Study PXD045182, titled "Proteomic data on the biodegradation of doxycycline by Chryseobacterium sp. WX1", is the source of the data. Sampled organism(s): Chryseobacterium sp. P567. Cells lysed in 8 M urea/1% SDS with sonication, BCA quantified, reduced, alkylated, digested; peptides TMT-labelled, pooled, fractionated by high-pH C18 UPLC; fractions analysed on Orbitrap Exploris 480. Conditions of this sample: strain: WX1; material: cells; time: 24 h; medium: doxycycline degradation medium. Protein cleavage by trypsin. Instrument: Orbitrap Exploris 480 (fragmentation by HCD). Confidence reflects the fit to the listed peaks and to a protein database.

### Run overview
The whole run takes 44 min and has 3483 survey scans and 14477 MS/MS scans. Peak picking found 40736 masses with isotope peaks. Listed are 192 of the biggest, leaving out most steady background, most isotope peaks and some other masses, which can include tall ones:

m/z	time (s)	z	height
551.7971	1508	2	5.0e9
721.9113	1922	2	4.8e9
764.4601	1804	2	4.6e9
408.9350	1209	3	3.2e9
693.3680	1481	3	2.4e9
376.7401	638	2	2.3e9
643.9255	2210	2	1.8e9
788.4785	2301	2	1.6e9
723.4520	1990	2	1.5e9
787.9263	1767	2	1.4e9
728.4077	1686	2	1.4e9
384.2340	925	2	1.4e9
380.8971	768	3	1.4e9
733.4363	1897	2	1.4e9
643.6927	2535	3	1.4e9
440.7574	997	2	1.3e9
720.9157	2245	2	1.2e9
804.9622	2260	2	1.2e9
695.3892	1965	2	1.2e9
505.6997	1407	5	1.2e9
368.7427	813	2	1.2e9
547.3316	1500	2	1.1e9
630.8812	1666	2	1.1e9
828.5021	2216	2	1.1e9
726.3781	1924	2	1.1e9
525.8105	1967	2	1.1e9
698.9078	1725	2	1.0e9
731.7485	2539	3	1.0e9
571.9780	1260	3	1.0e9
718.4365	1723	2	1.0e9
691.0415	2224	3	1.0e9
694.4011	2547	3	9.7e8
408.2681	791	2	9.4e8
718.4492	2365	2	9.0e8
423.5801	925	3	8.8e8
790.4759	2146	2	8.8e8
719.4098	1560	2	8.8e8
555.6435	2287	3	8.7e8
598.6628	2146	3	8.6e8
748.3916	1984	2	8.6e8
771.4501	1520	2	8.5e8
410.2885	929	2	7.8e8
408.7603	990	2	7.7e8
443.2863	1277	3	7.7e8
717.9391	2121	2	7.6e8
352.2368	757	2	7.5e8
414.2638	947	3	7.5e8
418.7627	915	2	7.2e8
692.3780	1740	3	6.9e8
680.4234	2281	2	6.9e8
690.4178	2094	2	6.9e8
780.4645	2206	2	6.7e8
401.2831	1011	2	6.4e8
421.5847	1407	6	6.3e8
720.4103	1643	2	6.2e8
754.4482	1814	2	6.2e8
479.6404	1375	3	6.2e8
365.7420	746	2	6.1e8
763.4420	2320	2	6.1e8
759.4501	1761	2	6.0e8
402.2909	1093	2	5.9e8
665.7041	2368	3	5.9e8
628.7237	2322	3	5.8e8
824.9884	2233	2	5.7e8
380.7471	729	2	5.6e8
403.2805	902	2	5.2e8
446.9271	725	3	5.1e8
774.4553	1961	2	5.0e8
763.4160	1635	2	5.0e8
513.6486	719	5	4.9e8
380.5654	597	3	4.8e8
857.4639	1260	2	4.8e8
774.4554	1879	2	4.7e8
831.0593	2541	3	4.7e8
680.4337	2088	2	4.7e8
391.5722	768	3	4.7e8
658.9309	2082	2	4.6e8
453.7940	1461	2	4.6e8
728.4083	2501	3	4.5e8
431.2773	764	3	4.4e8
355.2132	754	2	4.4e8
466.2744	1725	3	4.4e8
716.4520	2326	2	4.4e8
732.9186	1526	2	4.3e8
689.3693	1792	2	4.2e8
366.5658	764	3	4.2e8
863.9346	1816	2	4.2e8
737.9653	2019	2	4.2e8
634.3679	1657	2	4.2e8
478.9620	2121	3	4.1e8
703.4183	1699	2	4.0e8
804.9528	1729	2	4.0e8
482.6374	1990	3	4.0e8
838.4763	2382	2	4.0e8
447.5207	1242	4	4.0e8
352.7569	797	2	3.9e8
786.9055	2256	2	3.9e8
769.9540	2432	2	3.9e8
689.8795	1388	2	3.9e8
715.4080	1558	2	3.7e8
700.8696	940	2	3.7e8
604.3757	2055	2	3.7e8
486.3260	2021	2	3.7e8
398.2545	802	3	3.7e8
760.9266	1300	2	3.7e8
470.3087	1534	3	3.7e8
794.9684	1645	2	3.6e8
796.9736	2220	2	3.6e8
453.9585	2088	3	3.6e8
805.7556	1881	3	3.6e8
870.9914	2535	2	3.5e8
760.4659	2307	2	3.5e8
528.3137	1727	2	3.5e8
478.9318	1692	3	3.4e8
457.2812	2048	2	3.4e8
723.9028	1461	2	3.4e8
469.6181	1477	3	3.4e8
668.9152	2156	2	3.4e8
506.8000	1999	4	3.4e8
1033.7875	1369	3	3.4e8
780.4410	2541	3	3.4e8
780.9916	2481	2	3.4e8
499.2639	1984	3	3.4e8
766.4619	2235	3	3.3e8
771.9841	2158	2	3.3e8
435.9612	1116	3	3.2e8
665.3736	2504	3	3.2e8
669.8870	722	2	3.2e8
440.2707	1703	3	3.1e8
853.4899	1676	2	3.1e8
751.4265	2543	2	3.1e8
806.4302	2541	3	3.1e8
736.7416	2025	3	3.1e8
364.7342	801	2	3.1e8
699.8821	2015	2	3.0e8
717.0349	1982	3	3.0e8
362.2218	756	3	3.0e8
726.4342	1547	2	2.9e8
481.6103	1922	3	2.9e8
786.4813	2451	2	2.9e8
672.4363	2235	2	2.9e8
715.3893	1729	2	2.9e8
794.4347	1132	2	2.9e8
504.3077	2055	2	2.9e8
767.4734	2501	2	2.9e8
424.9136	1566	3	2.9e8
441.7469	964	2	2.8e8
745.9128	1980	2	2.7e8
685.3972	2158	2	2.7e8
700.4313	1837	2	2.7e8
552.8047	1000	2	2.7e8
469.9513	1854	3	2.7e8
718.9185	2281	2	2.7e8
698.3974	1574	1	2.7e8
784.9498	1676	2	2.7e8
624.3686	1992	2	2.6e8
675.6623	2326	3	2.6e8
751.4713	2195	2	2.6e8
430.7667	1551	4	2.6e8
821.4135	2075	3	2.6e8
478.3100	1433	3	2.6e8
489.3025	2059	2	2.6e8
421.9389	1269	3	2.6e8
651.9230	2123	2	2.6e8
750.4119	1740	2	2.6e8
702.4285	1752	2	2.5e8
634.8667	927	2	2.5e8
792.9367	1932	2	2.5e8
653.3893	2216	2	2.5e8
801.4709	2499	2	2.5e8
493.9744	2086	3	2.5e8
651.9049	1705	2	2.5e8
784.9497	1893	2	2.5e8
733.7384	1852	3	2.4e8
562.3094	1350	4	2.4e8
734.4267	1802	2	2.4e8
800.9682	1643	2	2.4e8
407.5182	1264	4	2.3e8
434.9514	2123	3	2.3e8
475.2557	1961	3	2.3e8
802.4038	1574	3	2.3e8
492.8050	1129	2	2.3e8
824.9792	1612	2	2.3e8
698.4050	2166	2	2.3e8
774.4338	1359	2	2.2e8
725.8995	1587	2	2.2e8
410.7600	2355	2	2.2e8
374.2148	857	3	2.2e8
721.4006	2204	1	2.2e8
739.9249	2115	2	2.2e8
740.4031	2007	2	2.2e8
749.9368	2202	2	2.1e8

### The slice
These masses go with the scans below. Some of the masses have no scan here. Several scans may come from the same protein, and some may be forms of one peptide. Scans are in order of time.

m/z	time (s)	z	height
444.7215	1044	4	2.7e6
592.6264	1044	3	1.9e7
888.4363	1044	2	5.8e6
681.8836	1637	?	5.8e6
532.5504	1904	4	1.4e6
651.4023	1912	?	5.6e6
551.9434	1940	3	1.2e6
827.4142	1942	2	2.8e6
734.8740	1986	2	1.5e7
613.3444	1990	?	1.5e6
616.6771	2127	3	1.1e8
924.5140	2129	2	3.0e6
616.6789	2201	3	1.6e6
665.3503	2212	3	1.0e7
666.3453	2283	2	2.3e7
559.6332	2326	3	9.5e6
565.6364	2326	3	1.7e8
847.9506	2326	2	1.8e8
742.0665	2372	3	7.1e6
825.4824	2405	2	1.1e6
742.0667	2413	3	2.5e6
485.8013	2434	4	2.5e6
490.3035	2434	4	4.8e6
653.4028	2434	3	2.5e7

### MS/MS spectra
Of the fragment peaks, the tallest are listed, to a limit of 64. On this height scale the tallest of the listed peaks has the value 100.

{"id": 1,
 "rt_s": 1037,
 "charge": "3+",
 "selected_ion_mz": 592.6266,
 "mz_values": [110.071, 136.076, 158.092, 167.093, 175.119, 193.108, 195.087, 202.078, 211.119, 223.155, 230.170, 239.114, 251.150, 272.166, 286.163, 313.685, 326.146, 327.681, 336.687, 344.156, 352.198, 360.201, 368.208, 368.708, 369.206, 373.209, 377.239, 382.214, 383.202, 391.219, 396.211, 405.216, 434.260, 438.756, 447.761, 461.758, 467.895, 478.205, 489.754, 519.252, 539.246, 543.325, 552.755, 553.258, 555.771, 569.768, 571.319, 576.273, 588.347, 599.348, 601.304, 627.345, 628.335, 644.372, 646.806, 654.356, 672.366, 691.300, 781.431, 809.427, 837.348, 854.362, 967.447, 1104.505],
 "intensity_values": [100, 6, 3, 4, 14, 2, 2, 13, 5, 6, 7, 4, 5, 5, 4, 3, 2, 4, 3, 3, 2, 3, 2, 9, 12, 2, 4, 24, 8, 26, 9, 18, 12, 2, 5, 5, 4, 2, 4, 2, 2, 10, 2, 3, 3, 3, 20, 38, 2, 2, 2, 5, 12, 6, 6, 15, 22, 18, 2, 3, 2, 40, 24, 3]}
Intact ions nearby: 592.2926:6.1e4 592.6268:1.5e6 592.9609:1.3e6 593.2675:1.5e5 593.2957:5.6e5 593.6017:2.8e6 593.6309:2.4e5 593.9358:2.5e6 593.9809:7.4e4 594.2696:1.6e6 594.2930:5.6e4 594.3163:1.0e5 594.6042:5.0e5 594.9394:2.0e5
ID: [+229.1629]-FGHTHLYDGGTGER (confidence 0.99)
From: a variant or close relative of DNA-directed RNA polymerase subunit beta (rpoB, A0A411DI75, Chryseobacterium indologenes)
Annotation: 110.07 = imm H | 136.08 = imm Y | 158.09 = y1-NH3+ | 167.09 = int(GH-CO) | 175.12 = y1+ | 195.09 = int(GH) | 211.12 = int(HT-CO) | 223.16 = int(HL-CO) | 230.17 = tag ion | 239.11 = int(HT) | 251.15 = int(HL) | 286.16 = b3++ | 327.68 = b4-H2O++ | 336.69 = b4++ | 344.16 = y3-NH3+ | 352.20 = int(THL) | 377.24 = b1+ | 396.21 = b5-H2O++ | 405.22 = b5++ | 434.26 = b2+ | 461.76 = b6++ | 519.25 = y5+ | 543.33 = a3+ | 552.76 = y10++ | 553.26 = y10++ iso1 | 571.32 = b3+ | 576.27 = y6+ | 644.37 = a4+ | 654.36 = b4-H2O+ | 672.37 = b4+ | 691.30 = y7+ | 781.43 = a5+ | 809.43 = b5+ | 854.36 = y8+ | 967.45 = y9+ | 1104.51 = y10+

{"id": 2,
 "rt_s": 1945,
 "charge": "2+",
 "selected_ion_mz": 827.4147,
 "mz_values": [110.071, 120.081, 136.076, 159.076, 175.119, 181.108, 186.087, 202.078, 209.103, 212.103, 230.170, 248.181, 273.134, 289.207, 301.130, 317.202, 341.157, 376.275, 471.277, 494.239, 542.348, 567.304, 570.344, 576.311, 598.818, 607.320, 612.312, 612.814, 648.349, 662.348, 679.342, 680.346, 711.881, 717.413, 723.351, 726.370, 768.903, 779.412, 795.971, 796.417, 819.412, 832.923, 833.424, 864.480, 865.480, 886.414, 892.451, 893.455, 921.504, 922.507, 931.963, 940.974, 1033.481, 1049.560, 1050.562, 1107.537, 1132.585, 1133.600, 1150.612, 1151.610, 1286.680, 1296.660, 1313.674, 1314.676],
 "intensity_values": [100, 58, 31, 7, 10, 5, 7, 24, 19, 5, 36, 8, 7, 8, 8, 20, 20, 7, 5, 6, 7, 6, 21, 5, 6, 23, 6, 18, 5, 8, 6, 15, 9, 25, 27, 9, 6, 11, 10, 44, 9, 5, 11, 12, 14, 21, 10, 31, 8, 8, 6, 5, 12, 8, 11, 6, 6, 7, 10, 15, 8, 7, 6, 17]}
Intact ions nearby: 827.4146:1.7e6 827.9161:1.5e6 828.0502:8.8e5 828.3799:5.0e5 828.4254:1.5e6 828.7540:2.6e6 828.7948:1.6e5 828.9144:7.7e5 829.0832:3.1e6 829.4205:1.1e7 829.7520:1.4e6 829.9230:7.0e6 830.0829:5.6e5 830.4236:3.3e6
ID: [+229.1629]-SPGVFFGQTYHAN (confidence 0.99)
From: DNA-directed RNA polymerase subunit beta (rpoB, A0A411DI75, Chryseobacterium indologenes)
Annotation: 110.07 = imm H | 120.08 = imm F | 136.08 = imm Y | 186.09 = y2-H2O+ | 230.17 = tag ion | 289.21 = a1+ | 317.20 = b1+ | 341.16 = y3+ | 471.28 = b3+ | 542.35 = a4+ | 570.34 = b4+ | 717.41 = b5+ | 864.48 = b6+ | 921.50 = b7+ | 922.51 = b7+ iso1 | 1049.56 = b8+ | 1150.61 = b9+ | 1313.67 = b10+

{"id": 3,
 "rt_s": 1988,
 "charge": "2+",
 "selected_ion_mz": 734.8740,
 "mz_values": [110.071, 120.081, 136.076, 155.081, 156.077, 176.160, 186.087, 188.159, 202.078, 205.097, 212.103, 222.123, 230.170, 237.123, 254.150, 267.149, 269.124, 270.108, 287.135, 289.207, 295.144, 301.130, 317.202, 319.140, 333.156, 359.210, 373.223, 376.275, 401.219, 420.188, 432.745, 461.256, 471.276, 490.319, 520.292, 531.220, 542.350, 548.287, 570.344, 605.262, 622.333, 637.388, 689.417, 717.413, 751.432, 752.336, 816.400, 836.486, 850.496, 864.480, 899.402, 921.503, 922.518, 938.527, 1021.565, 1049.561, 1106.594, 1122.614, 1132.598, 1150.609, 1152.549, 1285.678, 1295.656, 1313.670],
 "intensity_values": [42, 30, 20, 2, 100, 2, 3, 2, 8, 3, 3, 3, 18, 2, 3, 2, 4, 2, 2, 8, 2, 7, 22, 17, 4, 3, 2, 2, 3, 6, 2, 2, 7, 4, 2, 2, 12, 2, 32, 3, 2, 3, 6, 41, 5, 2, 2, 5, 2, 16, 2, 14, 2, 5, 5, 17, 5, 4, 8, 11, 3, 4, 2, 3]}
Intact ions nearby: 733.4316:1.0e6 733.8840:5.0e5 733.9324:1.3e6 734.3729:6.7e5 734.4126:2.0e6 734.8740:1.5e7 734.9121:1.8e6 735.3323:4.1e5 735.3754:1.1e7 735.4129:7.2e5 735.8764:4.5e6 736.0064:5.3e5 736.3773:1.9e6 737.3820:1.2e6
Compared with scan 2, this peptide measures about 185.08 Da lighter. Recurring here: scan 2's b3+, b4+, b5+, b6+, b7+, b8+, b9+ and b10+. Shifted by that mass: that scan's y3+ to 156.08 (y1+ here).
ID: [+229.1629]-SPGVFFGQTYH (confidence 0.99)
From: DNA-directed RNA polymerase subunit beta (rpoB, A0A411DI75, Chryseobacterium indologenes)
Annotation: 110.07 = imm H | 120.08 = imm F | 136.08 = imm Y | 155.08 = int(PG) | 156.08 = y1+ | 186.09 = int(GQ) | 205.10 = int(FG) | 230.17 = tag ion | 254.15 = int(PGV) | 267.15 = int(FF-CO) | 269.12 = int(GQT-H2O) | 287.14 = int(GQT) | 289.21 = a1+ | 295.14 = int(FF) | 301.13 = y2-H2O+ | 317.20 = b1+ | 319.14 = y2+ | 333.16 = int(FGQ) | 401.22 = int(PGVF) | 420.19 = y3+ | 471.28 = b3+ | 531.22 = y4-NH3+ | 542.35 = a4+ | 548.29 = int(PGVFF) | 570.34 = b4+ | 605.26 = y5+ | 689.42 = a5+ | 717.41 = b5+ | 752.34 = y6+ | 836.49 = a6+ | 864.48 = b6+ | 899.40 = y7+ | 921.50 = b7+ | 1021.57 = a8+ | 1049.56 = b8+ | 1122.61 = a9+ | 1132.60 = b9-H2O+ | 1150.61 = b9+ | 1152.55 = y10+ | 1285.68 = a10+ | 1295.66 = b10-H2O+ | 1313.67 = b10+

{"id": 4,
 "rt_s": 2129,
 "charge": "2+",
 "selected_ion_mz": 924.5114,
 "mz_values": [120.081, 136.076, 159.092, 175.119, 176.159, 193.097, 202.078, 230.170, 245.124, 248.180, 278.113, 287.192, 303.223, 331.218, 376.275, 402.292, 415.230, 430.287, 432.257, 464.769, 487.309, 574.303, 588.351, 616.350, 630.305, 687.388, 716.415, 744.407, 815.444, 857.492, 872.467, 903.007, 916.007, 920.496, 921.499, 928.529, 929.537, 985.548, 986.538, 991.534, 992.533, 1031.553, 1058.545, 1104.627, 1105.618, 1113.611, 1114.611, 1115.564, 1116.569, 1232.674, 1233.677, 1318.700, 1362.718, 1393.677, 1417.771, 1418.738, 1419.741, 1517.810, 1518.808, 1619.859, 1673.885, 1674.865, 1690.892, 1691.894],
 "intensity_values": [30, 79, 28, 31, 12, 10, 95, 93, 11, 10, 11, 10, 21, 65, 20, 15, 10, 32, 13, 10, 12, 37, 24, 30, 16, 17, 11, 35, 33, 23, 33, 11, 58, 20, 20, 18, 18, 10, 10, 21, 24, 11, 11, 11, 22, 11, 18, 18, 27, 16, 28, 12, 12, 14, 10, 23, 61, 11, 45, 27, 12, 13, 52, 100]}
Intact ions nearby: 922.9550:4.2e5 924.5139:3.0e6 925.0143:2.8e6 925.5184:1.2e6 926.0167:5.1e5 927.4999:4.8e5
ID: [+229.1629]-TVGEQLAGQFGVGLSR (confidence 0.99)
From: DNA-directed RNA polymerase subunit beta (rpoB, A0A411DI75, Chryseobacterium indologenes)
Annotation: 120.08 = imm F | 175.12 = y1+ | 230.17 = tag ion | 245.12 = y2-NH3+ | 303.22 = a1+ | 331.22 = b1+ | 402.29 = a2+ | 415.23 = y4-NH3+ | 430.29 = b2+ | 432.26 = y4+ | 487.31 = b3+ | 588.35 = y6+ | 616.35 = b4+ | 716.42 = a5+ | 744.41 = b5+ | 857.49 = b6+ | 916.01 = precursor-NH3++ | 920.50 = y9+ | 921.50 = y9+ iso1 | 928.53 = b7+ | 929.54 = b7+ iso1 | 985.55 = b8+ | 991.53 = y10+ | 992.53 = y10+ iso1 | 1113.61 = b9+ | 1232.67 = y12+ | 1418.74 = y14+ | 1517.81 = y15+

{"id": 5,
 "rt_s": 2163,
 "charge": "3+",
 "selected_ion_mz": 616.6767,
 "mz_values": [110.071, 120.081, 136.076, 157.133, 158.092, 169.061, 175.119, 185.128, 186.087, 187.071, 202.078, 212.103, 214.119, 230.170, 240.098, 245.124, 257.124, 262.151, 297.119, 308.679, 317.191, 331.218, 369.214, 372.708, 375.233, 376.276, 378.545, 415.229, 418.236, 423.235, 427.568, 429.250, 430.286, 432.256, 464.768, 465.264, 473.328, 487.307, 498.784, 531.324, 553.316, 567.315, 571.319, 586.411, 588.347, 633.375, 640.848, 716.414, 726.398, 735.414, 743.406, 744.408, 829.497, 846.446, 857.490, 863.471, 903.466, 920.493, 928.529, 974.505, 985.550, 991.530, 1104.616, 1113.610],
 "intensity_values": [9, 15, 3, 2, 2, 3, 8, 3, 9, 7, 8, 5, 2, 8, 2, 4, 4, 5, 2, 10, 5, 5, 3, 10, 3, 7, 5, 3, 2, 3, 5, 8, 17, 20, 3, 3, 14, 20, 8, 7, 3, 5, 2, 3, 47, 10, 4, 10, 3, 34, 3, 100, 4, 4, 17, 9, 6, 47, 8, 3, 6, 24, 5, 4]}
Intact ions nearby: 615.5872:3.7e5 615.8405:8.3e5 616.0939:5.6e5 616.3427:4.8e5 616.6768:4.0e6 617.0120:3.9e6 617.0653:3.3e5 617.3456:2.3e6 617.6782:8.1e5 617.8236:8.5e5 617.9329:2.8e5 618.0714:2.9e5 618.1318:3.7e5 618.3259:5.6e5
The same neutral mass as scan 4, in a different charge state. The peaks in common include scan 4's b7+, b8+, b9+, y1+, y4+, y6+, y9+ and y10+.
ID: [+229.1629]-TVGEQLAGQFGVGLSR (confidence 0.99)
From: DNA-directed RNA polymerase subunit beta (rpoB, A0A411DI75, Chryseobacterium indologenes)
Annotation: 120.08 = imm F | 157.13 = int(LA-CO) | 158.09 = y1-NH3+ | 169.06 = int(GE-H2O) | 175.12 = y1+ | 185.13 = int(LA) | 186.09 = int(GQ) | 187.07 = int(GE) | 214.12 = int(GVG) | 230.17 = tag ion | 245.12 = y2-NH3+ | 257.12 = int(AGQ) | 262.15 = y2+ | 331.22 = b1+ | 375.23 = y3+ | 415.23 = y4-NH3+ | 423.24 = y8-H2O++ | 430.29 = b2+ | 432.26 = y4+ | 487.31 = b3+ | 531.32 = y5+ | 571.32 = y6-NH3+ | 588.35 = y6+ | 716.41 = a5+ | 726.40 = b5-H2O+ | 735.41 = y7+ | 744.41 = b5+ | 829.50 = a6+ | 846.45 = y8-NH3+ | 857.49 = b6+ | 863.47 = y8+ | 903.47 = y9-NH3+ | 920.49 = y9+ | 928.53 = b7+ | 974.51 = y10-NH3+ | 985.55 = b8+ | 991.53 = y10+ | 1104.62 = y11+ | 1113.61 = b9+

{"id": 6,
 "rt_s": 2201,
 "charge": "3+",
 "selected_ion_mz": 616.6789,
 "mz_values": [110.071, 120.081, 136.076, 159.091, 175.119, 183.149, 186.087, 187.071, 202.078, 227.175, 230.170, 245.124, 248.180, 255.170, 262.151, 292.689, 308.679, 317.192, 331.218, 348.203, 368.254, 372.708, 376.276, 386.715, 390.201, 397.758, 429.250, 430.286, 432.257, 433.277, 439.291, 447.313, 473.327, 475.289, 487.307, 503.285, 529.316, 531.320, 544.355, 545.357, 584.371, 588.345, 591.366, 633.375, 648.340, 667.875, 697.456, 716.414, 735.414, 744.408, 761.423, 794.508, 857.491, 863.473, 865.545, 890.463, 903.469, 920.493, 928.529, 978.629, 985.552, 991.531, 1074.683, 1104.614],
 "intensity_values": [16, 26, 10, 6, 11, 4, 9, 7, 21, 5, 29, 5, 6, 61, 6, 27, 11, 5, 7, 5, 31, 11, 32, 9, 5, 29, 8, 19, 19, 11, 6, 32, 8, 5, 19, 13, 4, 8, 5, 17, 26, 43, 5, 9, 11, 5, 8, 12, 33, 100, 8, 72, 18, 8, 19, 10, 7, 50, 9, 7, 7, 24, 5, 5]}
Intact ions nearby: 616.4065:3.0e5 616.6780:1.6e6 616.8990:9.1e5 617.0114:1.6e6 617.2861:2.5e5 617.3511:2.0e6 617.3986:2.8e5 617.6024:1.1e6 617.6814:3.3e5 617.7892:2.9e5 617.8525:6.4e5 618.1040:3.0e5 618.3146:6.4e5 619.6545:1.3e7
The same precursor as scan 5. The peaks in common include that scan's y4+, y5+, y6+, y7+, y8+, y9+, y10+ and y11+.
ID: [+229.1629]-TVGEQLAGQFGVGLSR (confidence 0.99)
From: DNA-directed RNA polymerase subunit beta (rpoB, A0A411DI75, Chryseobacterium indologenes)
Annotation: 120.08 = imm F | 175.12 = y1+ | 230.17 = tag ion | 245.12 = y2-NH3+ | 262.15 = y2+ | 331.22 = b1+ | 430.29 = b2+ | 432.26 = y4+ | 487.31 = b3+ | 531.32 = y5+ | 588.35 = y6+ | 716.41 = a5+ | 735.41 = y7+ | 744.41 = b5+ | 857.49 = b6+ | 863.47 = y8+ | 903.47 = y9-NH3+ | 920.49 = y9+ | 928.53 = b7+ | 985.55 = b8+ | 991.53 = y10+ | 1104.61 = y11+

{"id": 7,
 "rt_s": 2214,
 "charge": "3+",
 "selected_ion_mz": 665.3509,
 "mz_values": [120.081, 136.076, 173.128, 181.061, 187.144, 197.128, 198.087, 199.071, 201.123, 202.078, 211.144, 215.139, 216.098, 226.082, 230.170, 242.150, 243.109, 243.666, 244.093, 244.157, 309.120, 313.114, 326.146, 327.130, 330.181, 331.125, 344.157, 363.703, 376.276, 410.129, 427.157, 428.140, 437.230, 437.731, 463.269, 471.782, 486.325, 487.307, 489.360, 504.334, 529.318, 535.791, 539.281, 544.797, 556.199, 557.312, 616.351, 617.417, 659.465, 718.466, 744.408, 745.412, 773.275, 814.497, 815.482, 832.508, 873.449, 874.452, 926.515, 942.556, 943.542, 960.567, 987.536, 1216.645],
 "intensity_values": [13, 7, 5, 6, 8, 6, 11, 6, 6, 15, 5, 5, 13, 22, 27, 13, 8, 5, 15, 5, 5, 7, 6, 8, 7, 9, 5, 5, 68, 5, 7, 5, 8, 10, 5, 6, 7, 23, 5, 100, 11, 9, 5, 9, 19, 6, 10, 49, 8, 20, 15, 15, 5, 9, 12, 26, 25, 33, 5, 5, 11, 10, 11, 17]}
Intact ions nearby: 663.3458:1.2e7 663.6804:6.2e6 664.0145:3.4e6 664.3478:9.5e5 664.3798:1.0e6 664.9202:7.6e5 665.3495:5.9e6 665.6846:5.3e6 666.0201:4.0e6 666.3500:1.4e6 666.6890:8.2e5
ID: ENSNEFSIIQNTLQK[+229.1629] (confidence 0.99)
From: DNA-directed RNA polymerase subunit beta (rpoB, A0A411DI75, Chryseobacterium indologenes)
Annotation: 120.08 = imm F | 173.13 = int(SI-CO) | 187.14 = int(TL-CO) | 197.13 = int(TL-H2O) | 201.12 = int(SI) | 215.14 = int(TL) | 216.10 = a2+ | 226.08 = b2-H2O+ | 230.17 = tag ion | 242.15 = int(IQ) | 243.11 = int(QN) | 244.09 = b2+ | 244.16 = y2-NH3++ | 313.11 = b3-H2O+ | 326.15 = int(QNT-H2O) | 331.13 = b3+ | 344.16 = int(QNT) | 376.28 = y1+ | 427.16 = b4-H2O+ | 428.14 = b4-NH3+ | 471.78 = y6-H2O++ | 486.33 = y2-H2O+ | 487.31 = y2-NH3+ | 504.33 = y2+ | 556.20 = b5-H2O+ | 617.42 = y3+ | 718.47 = y4+ | 814.50 = y5-H2O+ | 815.48 = y5-NH3+ | 832.51 = y5+ | 942.56 = y6-H2O+ | 943.54 = y6-NH3+ | 960.57 = y6+

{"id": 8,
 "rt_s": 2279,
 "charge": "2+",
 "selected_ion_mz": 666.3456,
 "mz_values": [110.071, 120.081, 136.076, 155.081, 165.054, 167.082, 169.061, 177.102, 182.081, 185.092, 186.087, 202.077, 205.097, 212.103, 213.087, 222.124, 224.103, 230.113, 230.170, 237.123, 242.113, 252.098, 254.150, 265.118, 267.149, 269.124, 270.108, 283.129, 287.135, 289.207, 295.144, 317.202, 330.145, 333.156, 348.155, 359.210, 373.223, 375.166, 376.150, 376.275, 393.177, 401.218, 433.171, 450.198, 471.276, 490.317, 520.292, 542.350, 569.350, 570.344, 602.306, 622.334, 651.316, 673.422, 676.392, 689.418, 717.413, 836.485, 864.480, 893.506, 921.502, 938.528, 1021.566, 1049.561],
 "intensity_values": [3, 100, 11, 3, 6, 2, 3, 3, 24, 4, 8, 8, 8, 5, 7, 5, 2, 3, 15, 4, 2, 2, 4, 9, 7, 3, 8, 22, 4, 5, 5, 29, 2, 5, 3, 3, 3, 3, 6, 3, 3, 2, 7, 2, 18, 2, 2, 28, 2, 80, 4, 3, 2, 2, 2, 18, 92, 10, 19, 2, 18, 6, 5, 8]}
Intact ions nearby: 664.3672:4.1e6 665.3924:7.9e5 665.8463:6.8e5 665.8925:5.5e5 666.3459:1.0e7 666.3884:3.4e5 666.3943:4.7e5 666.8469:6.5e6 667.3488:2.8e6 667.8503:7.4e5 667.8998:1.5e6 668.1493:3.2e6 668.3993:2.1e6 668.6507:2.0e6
Against scan 3, this peptide measures about 137.06 Da lighter. Recurring here: scan 3's b1+, b3+, b4+, b5+, b6+, b7+ and b8+. Moved by the same mass: scan 3's y2+ to 182.08 (y1+ here), y3+ to 283.13 (y2+ here).
ID: [+229.1629]-SPGVFFGQTY (confidence 0.99)
From: DNA-directed RNA polymerase subunit beta (rpoB, A0A411DI75, Chryseobacterium indologenes)
Annotation: 120.08 = imm F | 136.08 = imm Y | 155.08 = int(PG) | 177.10 = int(FG-CO) | 182.08 = y1+ | 186.09 = int(GQ) | 205.10 = int(FG) | 212.10 = int(QT-H2O) | 230.11 = int(QT) | 230.17 = tag ion | 254.15 = int(PGV) | 265.12 = y2-H2O+ | 267.15 = int(FF-CO) | 269.12 = int(GQT-H2O) | 283.13 = y2+ | 287.14 = int(GQT) | 289.21 = a1+ | 295.14 = int(FF) | 317.20 = b1+ | 333.16 = int(FGQ) | 393.18 = y3-H2O+ | 401.22 = int(PGVF) | 450.20 = y4-H2O+ | 471.28 = b3+ | 542.35 = a4+ | 570.34 = b4+ | 689.42 = a5+ | 717.41 = b5+ | 836.49 = a6+ | 864.48 = b6+ | 893.51 = a7+ | 921.50 = b7+ | 1021.57 = a8+ | 1049.56 = b8+

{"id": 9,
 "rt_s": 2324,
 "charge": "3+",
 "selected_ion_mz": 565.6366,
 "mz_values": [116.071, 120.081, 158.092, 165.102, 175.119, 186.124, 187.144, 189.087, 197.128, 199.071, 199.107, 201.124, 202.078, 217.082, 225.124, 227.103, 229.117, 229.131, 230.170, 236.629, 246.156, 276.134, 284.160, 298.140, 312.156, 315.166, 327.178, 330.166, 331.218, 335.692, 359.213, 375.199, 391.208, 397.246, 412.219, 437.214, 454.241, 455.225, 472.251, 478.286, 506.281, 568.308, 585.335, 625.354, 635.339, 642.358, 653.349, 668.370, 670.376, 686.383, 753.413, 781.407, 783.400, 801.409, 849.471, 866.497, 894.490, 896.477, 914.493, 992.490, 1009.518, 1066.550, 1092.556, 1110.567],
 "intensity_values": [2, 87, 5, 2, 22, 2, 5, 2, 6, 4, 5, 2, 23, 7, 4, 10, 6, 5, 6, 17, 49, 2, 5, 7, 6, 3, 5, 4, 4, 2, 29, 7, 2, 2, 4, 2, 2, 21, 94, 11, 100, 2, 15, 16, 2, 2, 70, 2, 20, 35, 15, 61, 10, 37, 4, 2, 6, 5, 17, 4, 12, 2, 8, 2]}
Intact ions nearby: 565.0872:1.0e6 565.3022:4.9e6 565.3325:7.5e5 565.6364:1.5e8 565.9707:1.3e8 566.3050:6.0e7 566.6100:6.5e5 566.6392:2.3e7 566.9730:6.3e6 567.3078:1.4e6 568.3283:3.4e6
ID: [+229.1629]-EFFQLDTLPEAR (confidence 0.99)
From: DNA-directed RNA polymerase subunit beta (rpoB, A0A411DI75, Chryseobacterium indologenes)
Annotation: 120.08 = imm F | 158.09 = y1-NH3+ | 175.12 = y1+ | 189.09 = int(DT-CO) | 199.07 = int(DT-H2O) | 199.11 = int(PE-CO) | 201.12 = int(LD-CO) | 217.08 = int(DT) | 227.10 = int(PE) | 229.12 = int(LD) | 229.13 = y2-NH3+ | 230.17 = tag ion | 236.63 = y4++ | 246.16 = y2+ | 276.13 = int(FQ) | 298.14 = int(PEA) | 312.16 = int(LDT-H2O) | 330.17 = int(LDT) | 331.22 = a1+ | 359.21 = b1+ | 375.20 = y3+ | 454.24 = y4-H2O+ | 455.23 = y4-NH3+ | 472.25 = y4+ | 478.29 = a2+ | 506.28 = b2+ | 568.31 = y5-NH3+ | 585.34 = y5+ | 625.35 = a3+ | 635.34 = b3-H2O+ | 653.35 = b3+ | 668.37 = y6-H2O+ | 686.38 = y6+ | 753.41 = a4+ | 781.41 = b4+ | 783.40 = y7-H2O+ | 801.41 = y7+ | 866.50 = a5+ | 894.49 = b5+ | 896.48 = y8-H2O+ | 914.49 = y8+ | 992.49 = b6-NH3+ | 1009.52 = b6+ | 1092.56 = b7-H2O+ | 1110.57 = b7+

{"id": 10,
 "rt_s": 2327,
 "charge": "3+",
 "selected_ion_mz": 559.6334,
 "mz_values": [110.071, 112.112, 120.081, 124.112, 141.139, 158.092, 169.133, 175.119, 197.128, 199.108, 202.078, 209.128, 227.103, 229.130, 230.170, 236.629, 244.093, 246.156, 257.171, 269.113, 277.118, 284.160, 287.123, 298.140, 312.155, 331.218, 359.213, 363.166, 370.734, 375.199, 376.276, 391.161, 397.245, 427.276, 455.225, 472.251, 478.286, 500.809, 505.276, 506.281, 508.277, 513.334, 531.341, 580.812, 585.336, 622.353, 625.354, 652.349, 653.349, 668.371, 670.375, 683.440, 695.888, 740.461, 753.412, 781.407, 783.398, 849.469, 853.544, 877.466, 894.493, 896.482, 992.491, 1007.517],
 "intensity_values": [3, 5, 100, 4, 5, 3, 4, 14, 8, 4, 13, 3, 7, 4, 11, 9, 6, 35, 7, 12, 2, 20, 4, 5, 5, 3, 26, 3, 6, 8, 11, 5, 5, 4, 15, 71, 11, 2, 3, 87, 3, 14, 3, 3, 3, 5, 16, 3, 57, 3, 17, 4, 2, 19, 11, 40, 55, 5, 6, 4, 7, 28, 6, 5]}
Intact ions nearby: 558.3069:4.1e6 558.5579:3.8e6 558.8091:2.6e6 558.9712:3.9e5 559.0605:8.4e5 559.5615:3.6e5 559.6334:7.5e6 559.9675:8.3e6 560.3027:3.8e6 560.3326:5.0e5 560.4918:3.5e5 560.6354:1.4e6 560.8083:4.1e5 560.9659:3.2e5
Against scan 9, this peptide measures about 18.01 Da lighter. The peaks in common include scan 9's b4+, b5+, y1+, y2+, y3+, y4+, y4++ and y5+. Moved by the same mass: scan 9's y6+ to 668.37, y7+ to 783.40, y8+ to 896.48.
ID: [+229.1629]-EFFQLDT[-18.0106]LPEAR (confidence 0.80) / [+229.1629]-EFFQLD[-18.0106]TLPEAR (confidence 0.10)
The peaks do not settle the modification site.
From: DNA-directed RNA polymerase subunit beta (rpoB, A0A411DI75, Chryseobacterium indologenes)
Annotation for the first candidate: 120.08 = imm F | 158.09 = y1-NH3+ | 169.13 = int(T[-18.0106]L-CO) | 175.12 = y1+ | 197.13 = int(T[-18.0106]L) | 199.11 = int(PE-CO) | 227.10 = int(PE) | 229.13 = y2-NH3+ | 230.17 = tag ion | 236.63 = y4++ | 246.16 = y2+ | 298.14 = int(PEA) | 312.16 = int(LDT[-18.0106]) | 331.22 = a1+ | 359.21 = b1+ | 375.20 = y3+ | 455.23 = y4-NH3+ | 472.25 = y4+ | 478.29 = a2+ | 506.28 = b2+ | 585.34 = y5+ | 625.35 = a3+ | 653.35 = b3+ | 668.37 = y6+ | 753.41 = a4+ | 781.41 = b4+ | 783.40 = y7+ | 877.47 = b5-NH3+ | 894.49 = b5+ | 896.48 = y8+ | 992.49 = b6-NH3+ | 1007.52 = y9-NH3+

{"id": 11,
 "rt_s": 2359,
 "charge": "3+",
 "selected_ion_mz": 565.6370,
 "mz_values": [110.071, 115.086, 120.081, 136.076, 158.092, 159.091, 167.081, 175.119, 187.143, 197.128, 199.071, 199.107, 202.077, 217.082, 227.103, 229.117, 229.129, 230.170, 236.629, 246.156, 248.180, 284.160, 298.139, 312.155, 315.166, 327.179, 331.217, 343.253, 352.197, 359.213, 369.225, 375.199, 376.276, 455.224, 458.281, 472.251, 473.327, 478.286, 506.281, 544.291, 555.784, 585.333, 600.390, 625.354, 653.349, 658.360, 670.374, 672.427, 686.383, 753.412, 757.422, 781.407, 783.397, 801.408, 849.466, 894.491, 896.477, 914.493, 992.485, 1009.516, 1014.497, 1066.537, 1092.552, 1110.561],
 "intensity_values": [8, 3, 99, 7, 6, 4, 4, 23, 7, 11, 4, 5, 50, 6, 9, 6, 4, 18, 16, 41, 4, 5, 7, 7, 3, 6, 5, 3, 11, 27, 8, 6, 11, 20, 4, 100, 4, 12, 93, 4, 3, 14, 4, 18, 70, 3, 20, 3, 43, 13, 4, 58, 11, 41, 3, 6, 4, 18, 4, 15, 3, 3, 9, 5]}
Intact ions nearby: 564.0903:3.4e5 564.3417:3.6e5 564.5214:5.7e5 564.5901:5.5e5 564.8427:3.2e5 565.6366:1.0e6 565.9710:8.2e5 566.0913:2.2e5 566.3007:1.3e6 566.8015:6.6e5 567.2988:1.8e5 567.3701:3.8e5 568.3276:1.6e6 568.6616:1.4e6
Same precursor as scan 9. Recurring here: that scan's y2+, y3+, y4+, y4++, y5+, y6+, y7+ and y8+.
ID: [+229.1629]-EFFQLDTLPEAR (confidence 0.99)
From: DNA-directed RNA polymerase subunit beta (rpoB, A0A411DI75, Chryseobacterium indologenes)
Annotation: 120.08 = imm F | 158.09 = y1-NH3+ | 175.12 = y1+ | 199.07 = int(DT-H2O) | 199.11 = int(PE-CO) | 217.08 = int(DT) | 227.10 = int(PE) | 229.12 = int(LD) | 229.13 = y2-NH3+ | 230.17 = tag ion | 236.63 = y4++ | 246.16 = y2+ | 298.14 = int(PEA) | 331.22 = a1+ | 359.21 = b1+ | 375.20 = y3+ | 455.22 = y4-NH3+ | 472.25 = y4+ | 478.29 = a2+ | 506.28 = b2+ | 585.33 = y5+ | 625.35 = a3+ | 653.35 = b3+ | 686.38 = y6+ | 753.41 = a4+ | 781.41 = b4+ | 783.40 = y7-H2O+ | 801.41 = y7+ | 894.49 = b5+ | 896.48 = y8-H2O+ | 914.49 = y8+ | 992.49 = b6-NH3+ | 1009.52 = b6+ | 1092.55 = b7-H2O+ | 1110.56 = b7+

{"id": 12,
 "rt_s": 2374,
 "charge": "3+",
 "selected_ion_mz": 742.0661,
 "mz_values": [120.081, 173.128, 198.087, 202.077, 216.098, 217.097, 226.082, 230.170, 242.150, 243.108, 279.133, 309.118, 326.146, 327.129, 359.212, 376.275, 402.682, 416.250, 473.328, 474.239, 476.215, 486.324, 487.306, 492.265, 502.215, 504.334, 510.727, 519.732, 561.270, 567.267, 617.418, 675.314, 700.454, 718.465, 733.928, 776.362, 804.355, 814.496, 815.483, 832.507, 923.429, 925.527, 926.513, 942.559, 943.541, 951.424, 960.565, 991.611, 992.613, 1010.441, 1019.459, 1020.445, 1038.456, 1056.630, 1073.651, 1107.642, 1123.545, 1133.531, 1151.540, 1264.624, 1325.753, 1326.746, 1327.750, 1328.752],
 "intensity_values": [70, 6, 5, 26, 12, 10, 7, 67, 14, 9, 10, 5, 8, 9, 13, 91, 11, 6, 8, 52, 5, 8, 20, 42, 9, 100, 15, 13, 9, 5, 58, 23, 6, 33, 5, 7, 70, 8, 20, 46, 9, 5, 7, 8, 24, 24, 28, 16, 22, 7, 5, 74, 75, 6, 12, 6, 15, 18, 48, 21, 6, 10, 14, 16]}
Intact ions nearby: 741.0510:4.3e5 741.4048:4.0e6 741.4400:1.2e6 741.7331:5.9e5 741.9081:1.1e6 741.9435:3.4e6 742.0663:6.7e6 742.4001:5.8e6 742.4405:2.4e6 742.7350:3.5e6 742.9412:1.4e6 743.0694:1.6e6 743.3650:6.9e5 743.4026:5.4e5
Relative to scan 7, the neutral mass is about 230.15 Da heavier. The peaks in common include scan 7's y1+, y2+, y3+, y4+, y5+ and y6+. Shifted by that mass: scan 7's b2+ to 474.24, b3+ to 561.27.
ID: [+229.1629]-EN[+0.9840]SNEFSIIQNTLQK[+229.1629] (confidence 0.99)
From: DNA-directed RNA polymerase subunit beta (rpoB, A0A411DI75, Chryseobacterium indologenes)
Annotation: 120.08 = imm F | 198.09 = int(NT-H2O) | 216.10 = int(NT) | 230.17 = tag ion | 242.15 = int(IQ) | 243.11 = int(QN) | 359.21 = b1+ | 376.28 = y1+ | 474.24 = b2+ | 486.32 = y2-H2O+ | 487.31 = y2-NH3+ | 504.33 = y2+ | 561.27 = b3+ | 617.42 = y3+ | 675.31 = b4+ | 700.45 = y4-H2O+ | 718.47 = y4+ | 776.36 = a5+ | 804.36 = b5+ | 814.50 = y5-H2O+ | 815.48 = y5-NH3+ | 832.51 = y5+ | 923.43 = a6+ | 942.56 = y6-H2O+ | 943.54 = y6-NH3+ | 951.42 = b6+ | 960.57 = y6+ | 1020.45 = b7-H2O+ | 1038.46 = b7+ | 1056.63 = y7-NH3+ | 1073.65 = y7+ | 1123.55 = a8+ | 1133.53 = b8-H2O+ | 1151.54 = b8+ | 1264.62 = b9+

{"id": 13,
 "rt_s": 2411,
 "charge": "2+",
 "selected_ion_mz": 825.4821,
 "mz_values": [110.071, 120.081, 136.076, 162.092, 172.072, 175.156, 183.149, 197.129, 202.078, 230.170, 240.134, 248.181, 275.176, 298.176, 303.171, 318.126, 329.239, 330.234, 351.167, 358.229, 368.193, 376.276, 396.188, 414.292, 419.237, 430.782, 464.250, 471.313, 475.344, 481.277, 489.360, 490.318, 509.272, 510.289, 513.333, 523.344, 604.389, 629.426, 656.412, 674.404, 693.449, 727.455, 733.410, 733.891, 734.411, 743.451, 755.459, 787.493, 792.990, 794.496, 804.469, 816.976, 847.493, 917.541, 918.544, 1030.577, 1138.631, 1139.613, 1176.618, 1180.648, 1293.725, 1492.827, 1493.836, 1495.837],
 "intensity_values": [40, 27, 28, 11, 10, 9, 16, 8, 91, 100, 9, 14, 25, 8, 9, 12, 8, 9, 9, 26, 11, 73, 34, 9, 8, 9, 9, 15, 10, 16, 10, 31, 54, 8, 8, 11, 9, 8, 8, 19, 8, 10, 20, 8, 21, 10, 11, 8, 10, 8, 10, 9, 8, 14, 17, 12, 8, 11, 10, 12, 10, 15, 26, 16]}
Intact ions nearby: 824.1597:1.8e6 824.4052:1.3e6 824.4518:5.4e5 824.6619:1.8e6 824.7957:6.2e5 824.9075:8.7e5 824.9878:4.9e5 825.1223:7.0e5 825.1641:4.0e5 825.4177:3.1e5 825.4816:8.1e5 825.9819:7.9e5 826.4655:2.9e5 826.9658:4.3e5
ID: [+229.1629]-QIFDLAEEVK[+229.1629] (confidence 0.99)
From: DNA-directed RNA polymerase subunit beta (rpoB, A0A411DI75, Chryseobacterium indologenes)
Annotation: 120.08 = imm F | 230.17 = tag ion | 330.23 = a1+ | 358.23 = b1+ | 376.28 = y1+ | 471.31 = b2+ | 475.34 = y2+ | 604.39 = y3+ | 733.41 = b4+ | 804.47 = y5+

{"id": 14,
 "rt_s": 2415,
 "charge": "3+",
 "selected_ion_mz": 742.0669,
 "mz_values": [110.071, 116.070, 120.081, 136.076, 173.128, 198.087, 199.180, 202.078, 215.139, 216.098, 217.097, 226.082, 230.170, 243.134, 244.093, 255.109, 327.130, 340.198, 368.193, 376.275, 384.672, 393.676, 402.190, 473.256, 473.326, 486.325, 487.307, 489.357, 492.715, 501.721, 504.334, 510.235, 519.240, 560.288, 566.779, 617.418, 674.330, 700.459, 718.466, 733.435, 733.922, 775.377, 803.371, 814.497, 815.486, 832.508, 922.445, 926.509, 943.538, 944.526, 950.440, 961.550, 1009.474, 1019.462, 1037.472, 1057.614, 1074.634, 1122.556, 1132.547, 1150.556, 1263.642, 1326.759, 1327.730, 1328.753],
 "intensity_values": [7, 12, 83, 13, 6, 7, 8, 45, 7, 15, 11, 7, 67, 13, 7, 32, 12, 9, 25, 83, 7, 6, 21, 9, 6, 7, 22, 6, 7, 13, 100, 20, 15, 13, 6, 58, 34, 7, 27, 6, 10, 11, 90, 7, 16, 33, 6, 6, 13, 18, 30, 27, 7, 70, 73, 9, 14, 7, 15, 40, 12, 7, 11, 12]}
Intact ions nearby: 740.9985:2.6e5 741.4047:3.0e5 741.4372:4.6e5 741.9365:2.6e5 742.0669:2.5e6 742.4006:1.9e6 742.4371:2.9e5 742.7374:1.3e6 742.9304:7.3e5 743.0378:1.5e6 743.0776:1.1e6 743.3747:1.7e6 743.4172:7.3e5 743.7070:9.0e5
Same precursor as scan 12. A modification may sit on another residue here, which would move the fragments between the two sites. The peaks in common include that scan's y1+, y2+, y3+, y4+ and y5+.
ID: [+229.1629]-ENSNEFSIIQ[+0.9840]NTLQK[+229.1629] (confidence 0.98)
From: DNA-directed RNA polymerase subunit beta (rpoB, A0A411DI75, Chryseobacterium indologenes)
Annotation: 120.08 = imm F | 198.09 = int(NT-H2O) | 215.14 = int(TL) | 216.10 = int(NT) | 226.08 = int(NE-H2O) | 230.17 = tag ion | 243.13 = int(IQ[+0.9840]) | 244.09 = int(NE) | 376.28 = y1+ | 473.26 = b2+ | 486.33 = y2-H2O+ | 487.31 = y2-NH3+ | 504.33 = y2+ | 560.29 = b3+ | 617.42 = y3+ | 674.33 = b4+ | 700.46 = y4-H2O+ | 718.47 = y4+ | 775.38 = a5+ | 803.37 = b5+ | 814.50 = y5-H2O+ | 815.49 = y5-NH3+ | 832.51 = y5+ | 922.45 = a6+ | 943.54 = y6-H2O+ | 944.53 = y6-NH3+ | 950.44 = b6+ | 961.55 = y6+ | 1009.47 = a7+ | 1019.46 = b7-H2O+ | 1037.47 = b7+ | 1057.61 = y7-NH3+ | 1074.63 = y7+ | 1122.56 = a8+ | 1132.55 = b8-H2O+ | 1150.56 = b8+ | 1263.64 = b9+

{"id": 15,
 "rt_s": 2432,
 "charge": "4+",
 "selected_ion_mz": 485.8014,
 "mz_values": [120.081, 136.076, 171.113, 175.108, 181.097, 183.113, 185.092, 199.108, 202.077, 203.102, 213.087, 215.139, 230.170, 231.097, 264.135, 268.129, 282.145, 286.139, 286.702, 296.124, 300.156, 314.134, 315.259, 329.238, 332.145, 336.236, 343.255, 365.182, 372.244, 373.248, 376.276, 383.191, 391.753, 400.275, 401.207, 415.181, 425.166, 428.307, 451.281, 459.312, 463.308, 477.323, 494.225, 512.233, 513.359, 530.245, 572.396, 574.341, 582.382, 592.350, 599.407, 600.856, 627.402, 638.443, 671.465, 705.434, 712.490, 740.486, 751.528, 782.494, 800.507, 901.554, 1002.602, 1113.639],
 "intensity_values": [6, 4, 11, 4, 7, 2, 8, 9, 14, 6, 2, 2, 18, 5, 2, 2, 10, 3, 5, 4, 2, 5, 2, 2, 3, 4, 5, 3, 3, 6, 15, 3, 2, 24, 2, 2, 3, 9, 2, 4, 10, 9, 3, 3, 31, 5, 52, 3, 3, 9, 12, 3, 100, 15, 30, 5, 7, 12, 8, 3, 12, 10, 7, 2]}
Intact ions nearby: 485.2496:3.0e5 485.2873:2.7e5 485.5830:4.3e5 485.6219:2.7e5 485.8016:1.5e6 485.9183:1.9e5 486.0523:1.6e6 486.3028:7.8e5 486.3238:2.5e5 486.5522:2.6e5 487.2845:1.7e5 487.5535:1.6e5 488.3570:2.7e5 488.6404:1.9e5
ID: [+229.1629]-LGLNIPTTTEVLT[-18.0106]K[+229.1629] (confidence 0.80) / something else (confidence 0.20)
From: DNA-directed RNA polymerase subunit beta (rpoB, A0A411DI75, Chryseobacterium indologenes), if the peptide is right
Annotation: 171.11 = int(GL) | 175.11 = int(TT-CO) | 181.10 = int(PT-H2O) | 185.09 = int(TT-H2O) | 199.11 = int(PT) | 203.10 = int(TT) | 213.09 = int(TE-H2O) | 230.17 = tag ion | 231.10 = int(TE) | 282.15 = int(PTT-H2O) | 286.70 = y3++ | 300.16 = int(PTT) | 314.13 = int(TTE-H2O) | 315.26 = a1+ | 332.15 = int(TTE) | 336.24 = y4++ | 343.26 = b1+ | 376.28 = y1+ | 391.75 = y5-H2O++ | 400.28 = b2+ | 451.28 = y6++ | 459.31 = y2+ | 513.36 = b3+ | 530.25 = int(PTTTE) | 572.40 = y3+ | 599.41 = a4+ | 600.86 = y9++ | 627.40 = b4+ | 671.47 = y4+ | 712.49 = a5+ | 740.49 = b5+ | 782.49 = y5-H2O+ | 800.51 = y5+ | 901.55 = y6+ | 1002.60 = y7+

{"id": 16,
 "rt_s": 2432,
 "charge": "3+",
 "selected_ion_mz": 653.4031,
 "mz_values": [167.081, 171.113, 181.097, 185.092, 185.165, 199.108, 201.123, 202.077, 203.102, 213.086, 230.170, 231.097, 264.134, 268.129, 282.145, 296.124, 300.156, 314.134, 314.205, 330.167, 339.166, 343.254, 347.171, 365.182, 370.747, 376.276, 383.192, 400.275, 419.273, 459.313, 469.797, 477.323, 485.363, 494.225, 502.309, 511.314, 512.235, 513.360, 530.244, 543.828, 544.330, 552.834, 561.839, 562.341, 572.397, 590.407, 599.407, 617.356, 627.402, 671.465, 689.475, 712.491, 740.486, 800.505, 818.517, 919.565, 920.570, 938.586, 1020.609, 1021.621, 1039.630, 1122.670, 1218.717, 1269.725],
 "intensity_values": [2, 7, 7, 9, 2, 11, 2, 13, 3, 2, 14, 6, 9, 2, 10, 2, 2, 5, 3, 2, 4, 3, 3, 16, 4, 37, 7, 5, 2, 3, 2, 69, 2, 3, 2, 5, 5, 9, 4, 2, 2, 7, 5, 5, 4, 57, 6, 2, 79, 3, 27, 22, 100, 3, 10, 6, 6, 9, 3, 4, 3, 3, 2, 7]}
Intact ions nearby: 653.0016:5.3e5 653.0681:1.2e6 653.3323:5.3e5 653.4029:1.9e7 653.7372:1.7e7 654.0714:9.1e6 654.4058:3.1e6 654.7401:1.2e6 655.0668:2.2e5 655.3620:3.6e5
ID: [+229.1629]-LGLNIPTTTEVLTK[+229.1629] (confidence 0.99)
From: DNA-directed RNA polymerase subunit beta (rpoB, A0A411DI75, Chryseobacterium indologenes)
Annotation: 171.11 = int(GL) | 181.10 = int(PT-H2O) | 185.09 = int(TT-H2O) | 199.11 = int(PT) | 203.10 = int(TT) | 213.09 = int(TE-H2O) | 230.17 = tag ion | 231.10 = int(TE) | 282.15 = int(PTT-H2O) | 300.16 = int(PTT) | 314.21 = int(VLT) | 330.17 = int(TEV) | 343.25 = b1+ | 376.28 = y1+ | 400.28 = b2+ | 459.31 = y2-H2O+ | 477.32 = y2+ | 485.36 = a3+ | 513.36 = b3+ | 530.24 = int(PTTTE) | 572.40 = y3-H2O+ | 590.41 = y3+ | 599.41 = a4+ | 627.40 = b4+ | 671.47 = y4-H2O+ | 689.48 = y4+ | 712.49 = a5+ | 740.49 = b5+ | 800.51 = y5-H2O+ | 818.52 = y5+ | 919.57 = y6+ | 920.57 = b7-H2O+ | 938.59 = b7+ | 1020.61 = y7+ | 1021.62 = b8-H2O+ | 1039.63 = b8+ | 1122.67 = b9-H2O+ | 1218.72 = y9+ | 1269.73 = b10+

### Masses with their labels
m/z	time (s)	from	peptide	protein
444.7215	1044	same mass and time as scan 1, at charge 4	[+229.1629]-FGHTHLYDGGTGER	a variant or close relative of rpoB
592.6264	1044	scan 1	[+229.1629]-FGHTHLYDGGTGER	a variant or close relative of rpoB
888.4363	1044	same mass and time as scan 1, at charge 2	[+229.1629]-FGHTHLYDGGTGER	a variant or close relative of rpoB
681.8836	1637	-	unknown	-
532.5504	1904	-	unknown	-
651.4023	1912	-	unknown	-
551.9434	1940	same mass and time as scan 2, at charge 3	[+229.1629]-SPGVFFGQTYHAN	rpoB
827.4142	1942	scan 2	[+229.1629]-SPGVFFGQTYHAN	rpoB
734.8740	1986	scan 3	[+229.1629]-SPGVFFGQTYH	rpoB
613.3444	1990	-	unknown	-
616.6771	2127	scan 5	[+229.1629]-TVGEQLAGQFGVGLSR	rpoB
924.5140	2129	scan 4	[+229.1629]-TVGEQLAGQFGVGLSR	rpoB
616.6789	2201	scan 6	[+229.1629]-TVGEQLAGQFGVGLSR	rpoB
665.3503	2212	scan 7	ENSNEFSIIQNTLQK[+229.1629]	rpoB
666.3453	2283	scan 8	[+229.1629]-SPGVFFGQTY	rpoB
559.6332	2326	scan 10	[+229.1629]-EFFQLDT[-18.0106]LPEAR (site uncertain)	rpoB
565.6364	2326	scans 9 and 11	[+229.1629]-EFFQLDTLPEAR	rpoB
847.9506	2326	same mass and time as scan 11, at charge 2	[+229.1629]-EFFQLDTLPEAR	rpoB
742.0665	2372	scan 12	[+229.1629]-EN[+0.9840]SNEFSIIQNTLQK[+229.1629]	rpoB
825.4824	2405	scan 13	[+229.1629]-QIFDLAEEVK[+229.1629]	rpoB
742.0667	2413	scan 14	[+229.1629]-ENSNEFSIIQ[+0.9840]NTLQK[+229.1629]	rpoB
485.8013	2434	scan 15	[+229.1629]-LGLNIPTTTEVLT[-18.0106]K[+229.1629] (uncertain)	rpoB, if the peptide is right
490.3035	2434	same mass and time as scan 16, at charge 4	[+229.1629]-LGLNIPTTTEVLTK[+229.1629]	rpoB
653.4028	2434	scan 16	[+229.1629]-LGLNIPTTTEVLTK[+229.1629]	rpoB

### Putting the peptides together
- Scans 1, 2, 3, 4, 5, 6, 7, 8, 9, 10, 11, 12, 13, 14 and 16: 9 peptides of DNA-directed RNA polymerase subunit beta (rpoB, A0A411DI75, Chryseobacterium indologenes) or of its close relatives. Scan 15 may belong here too.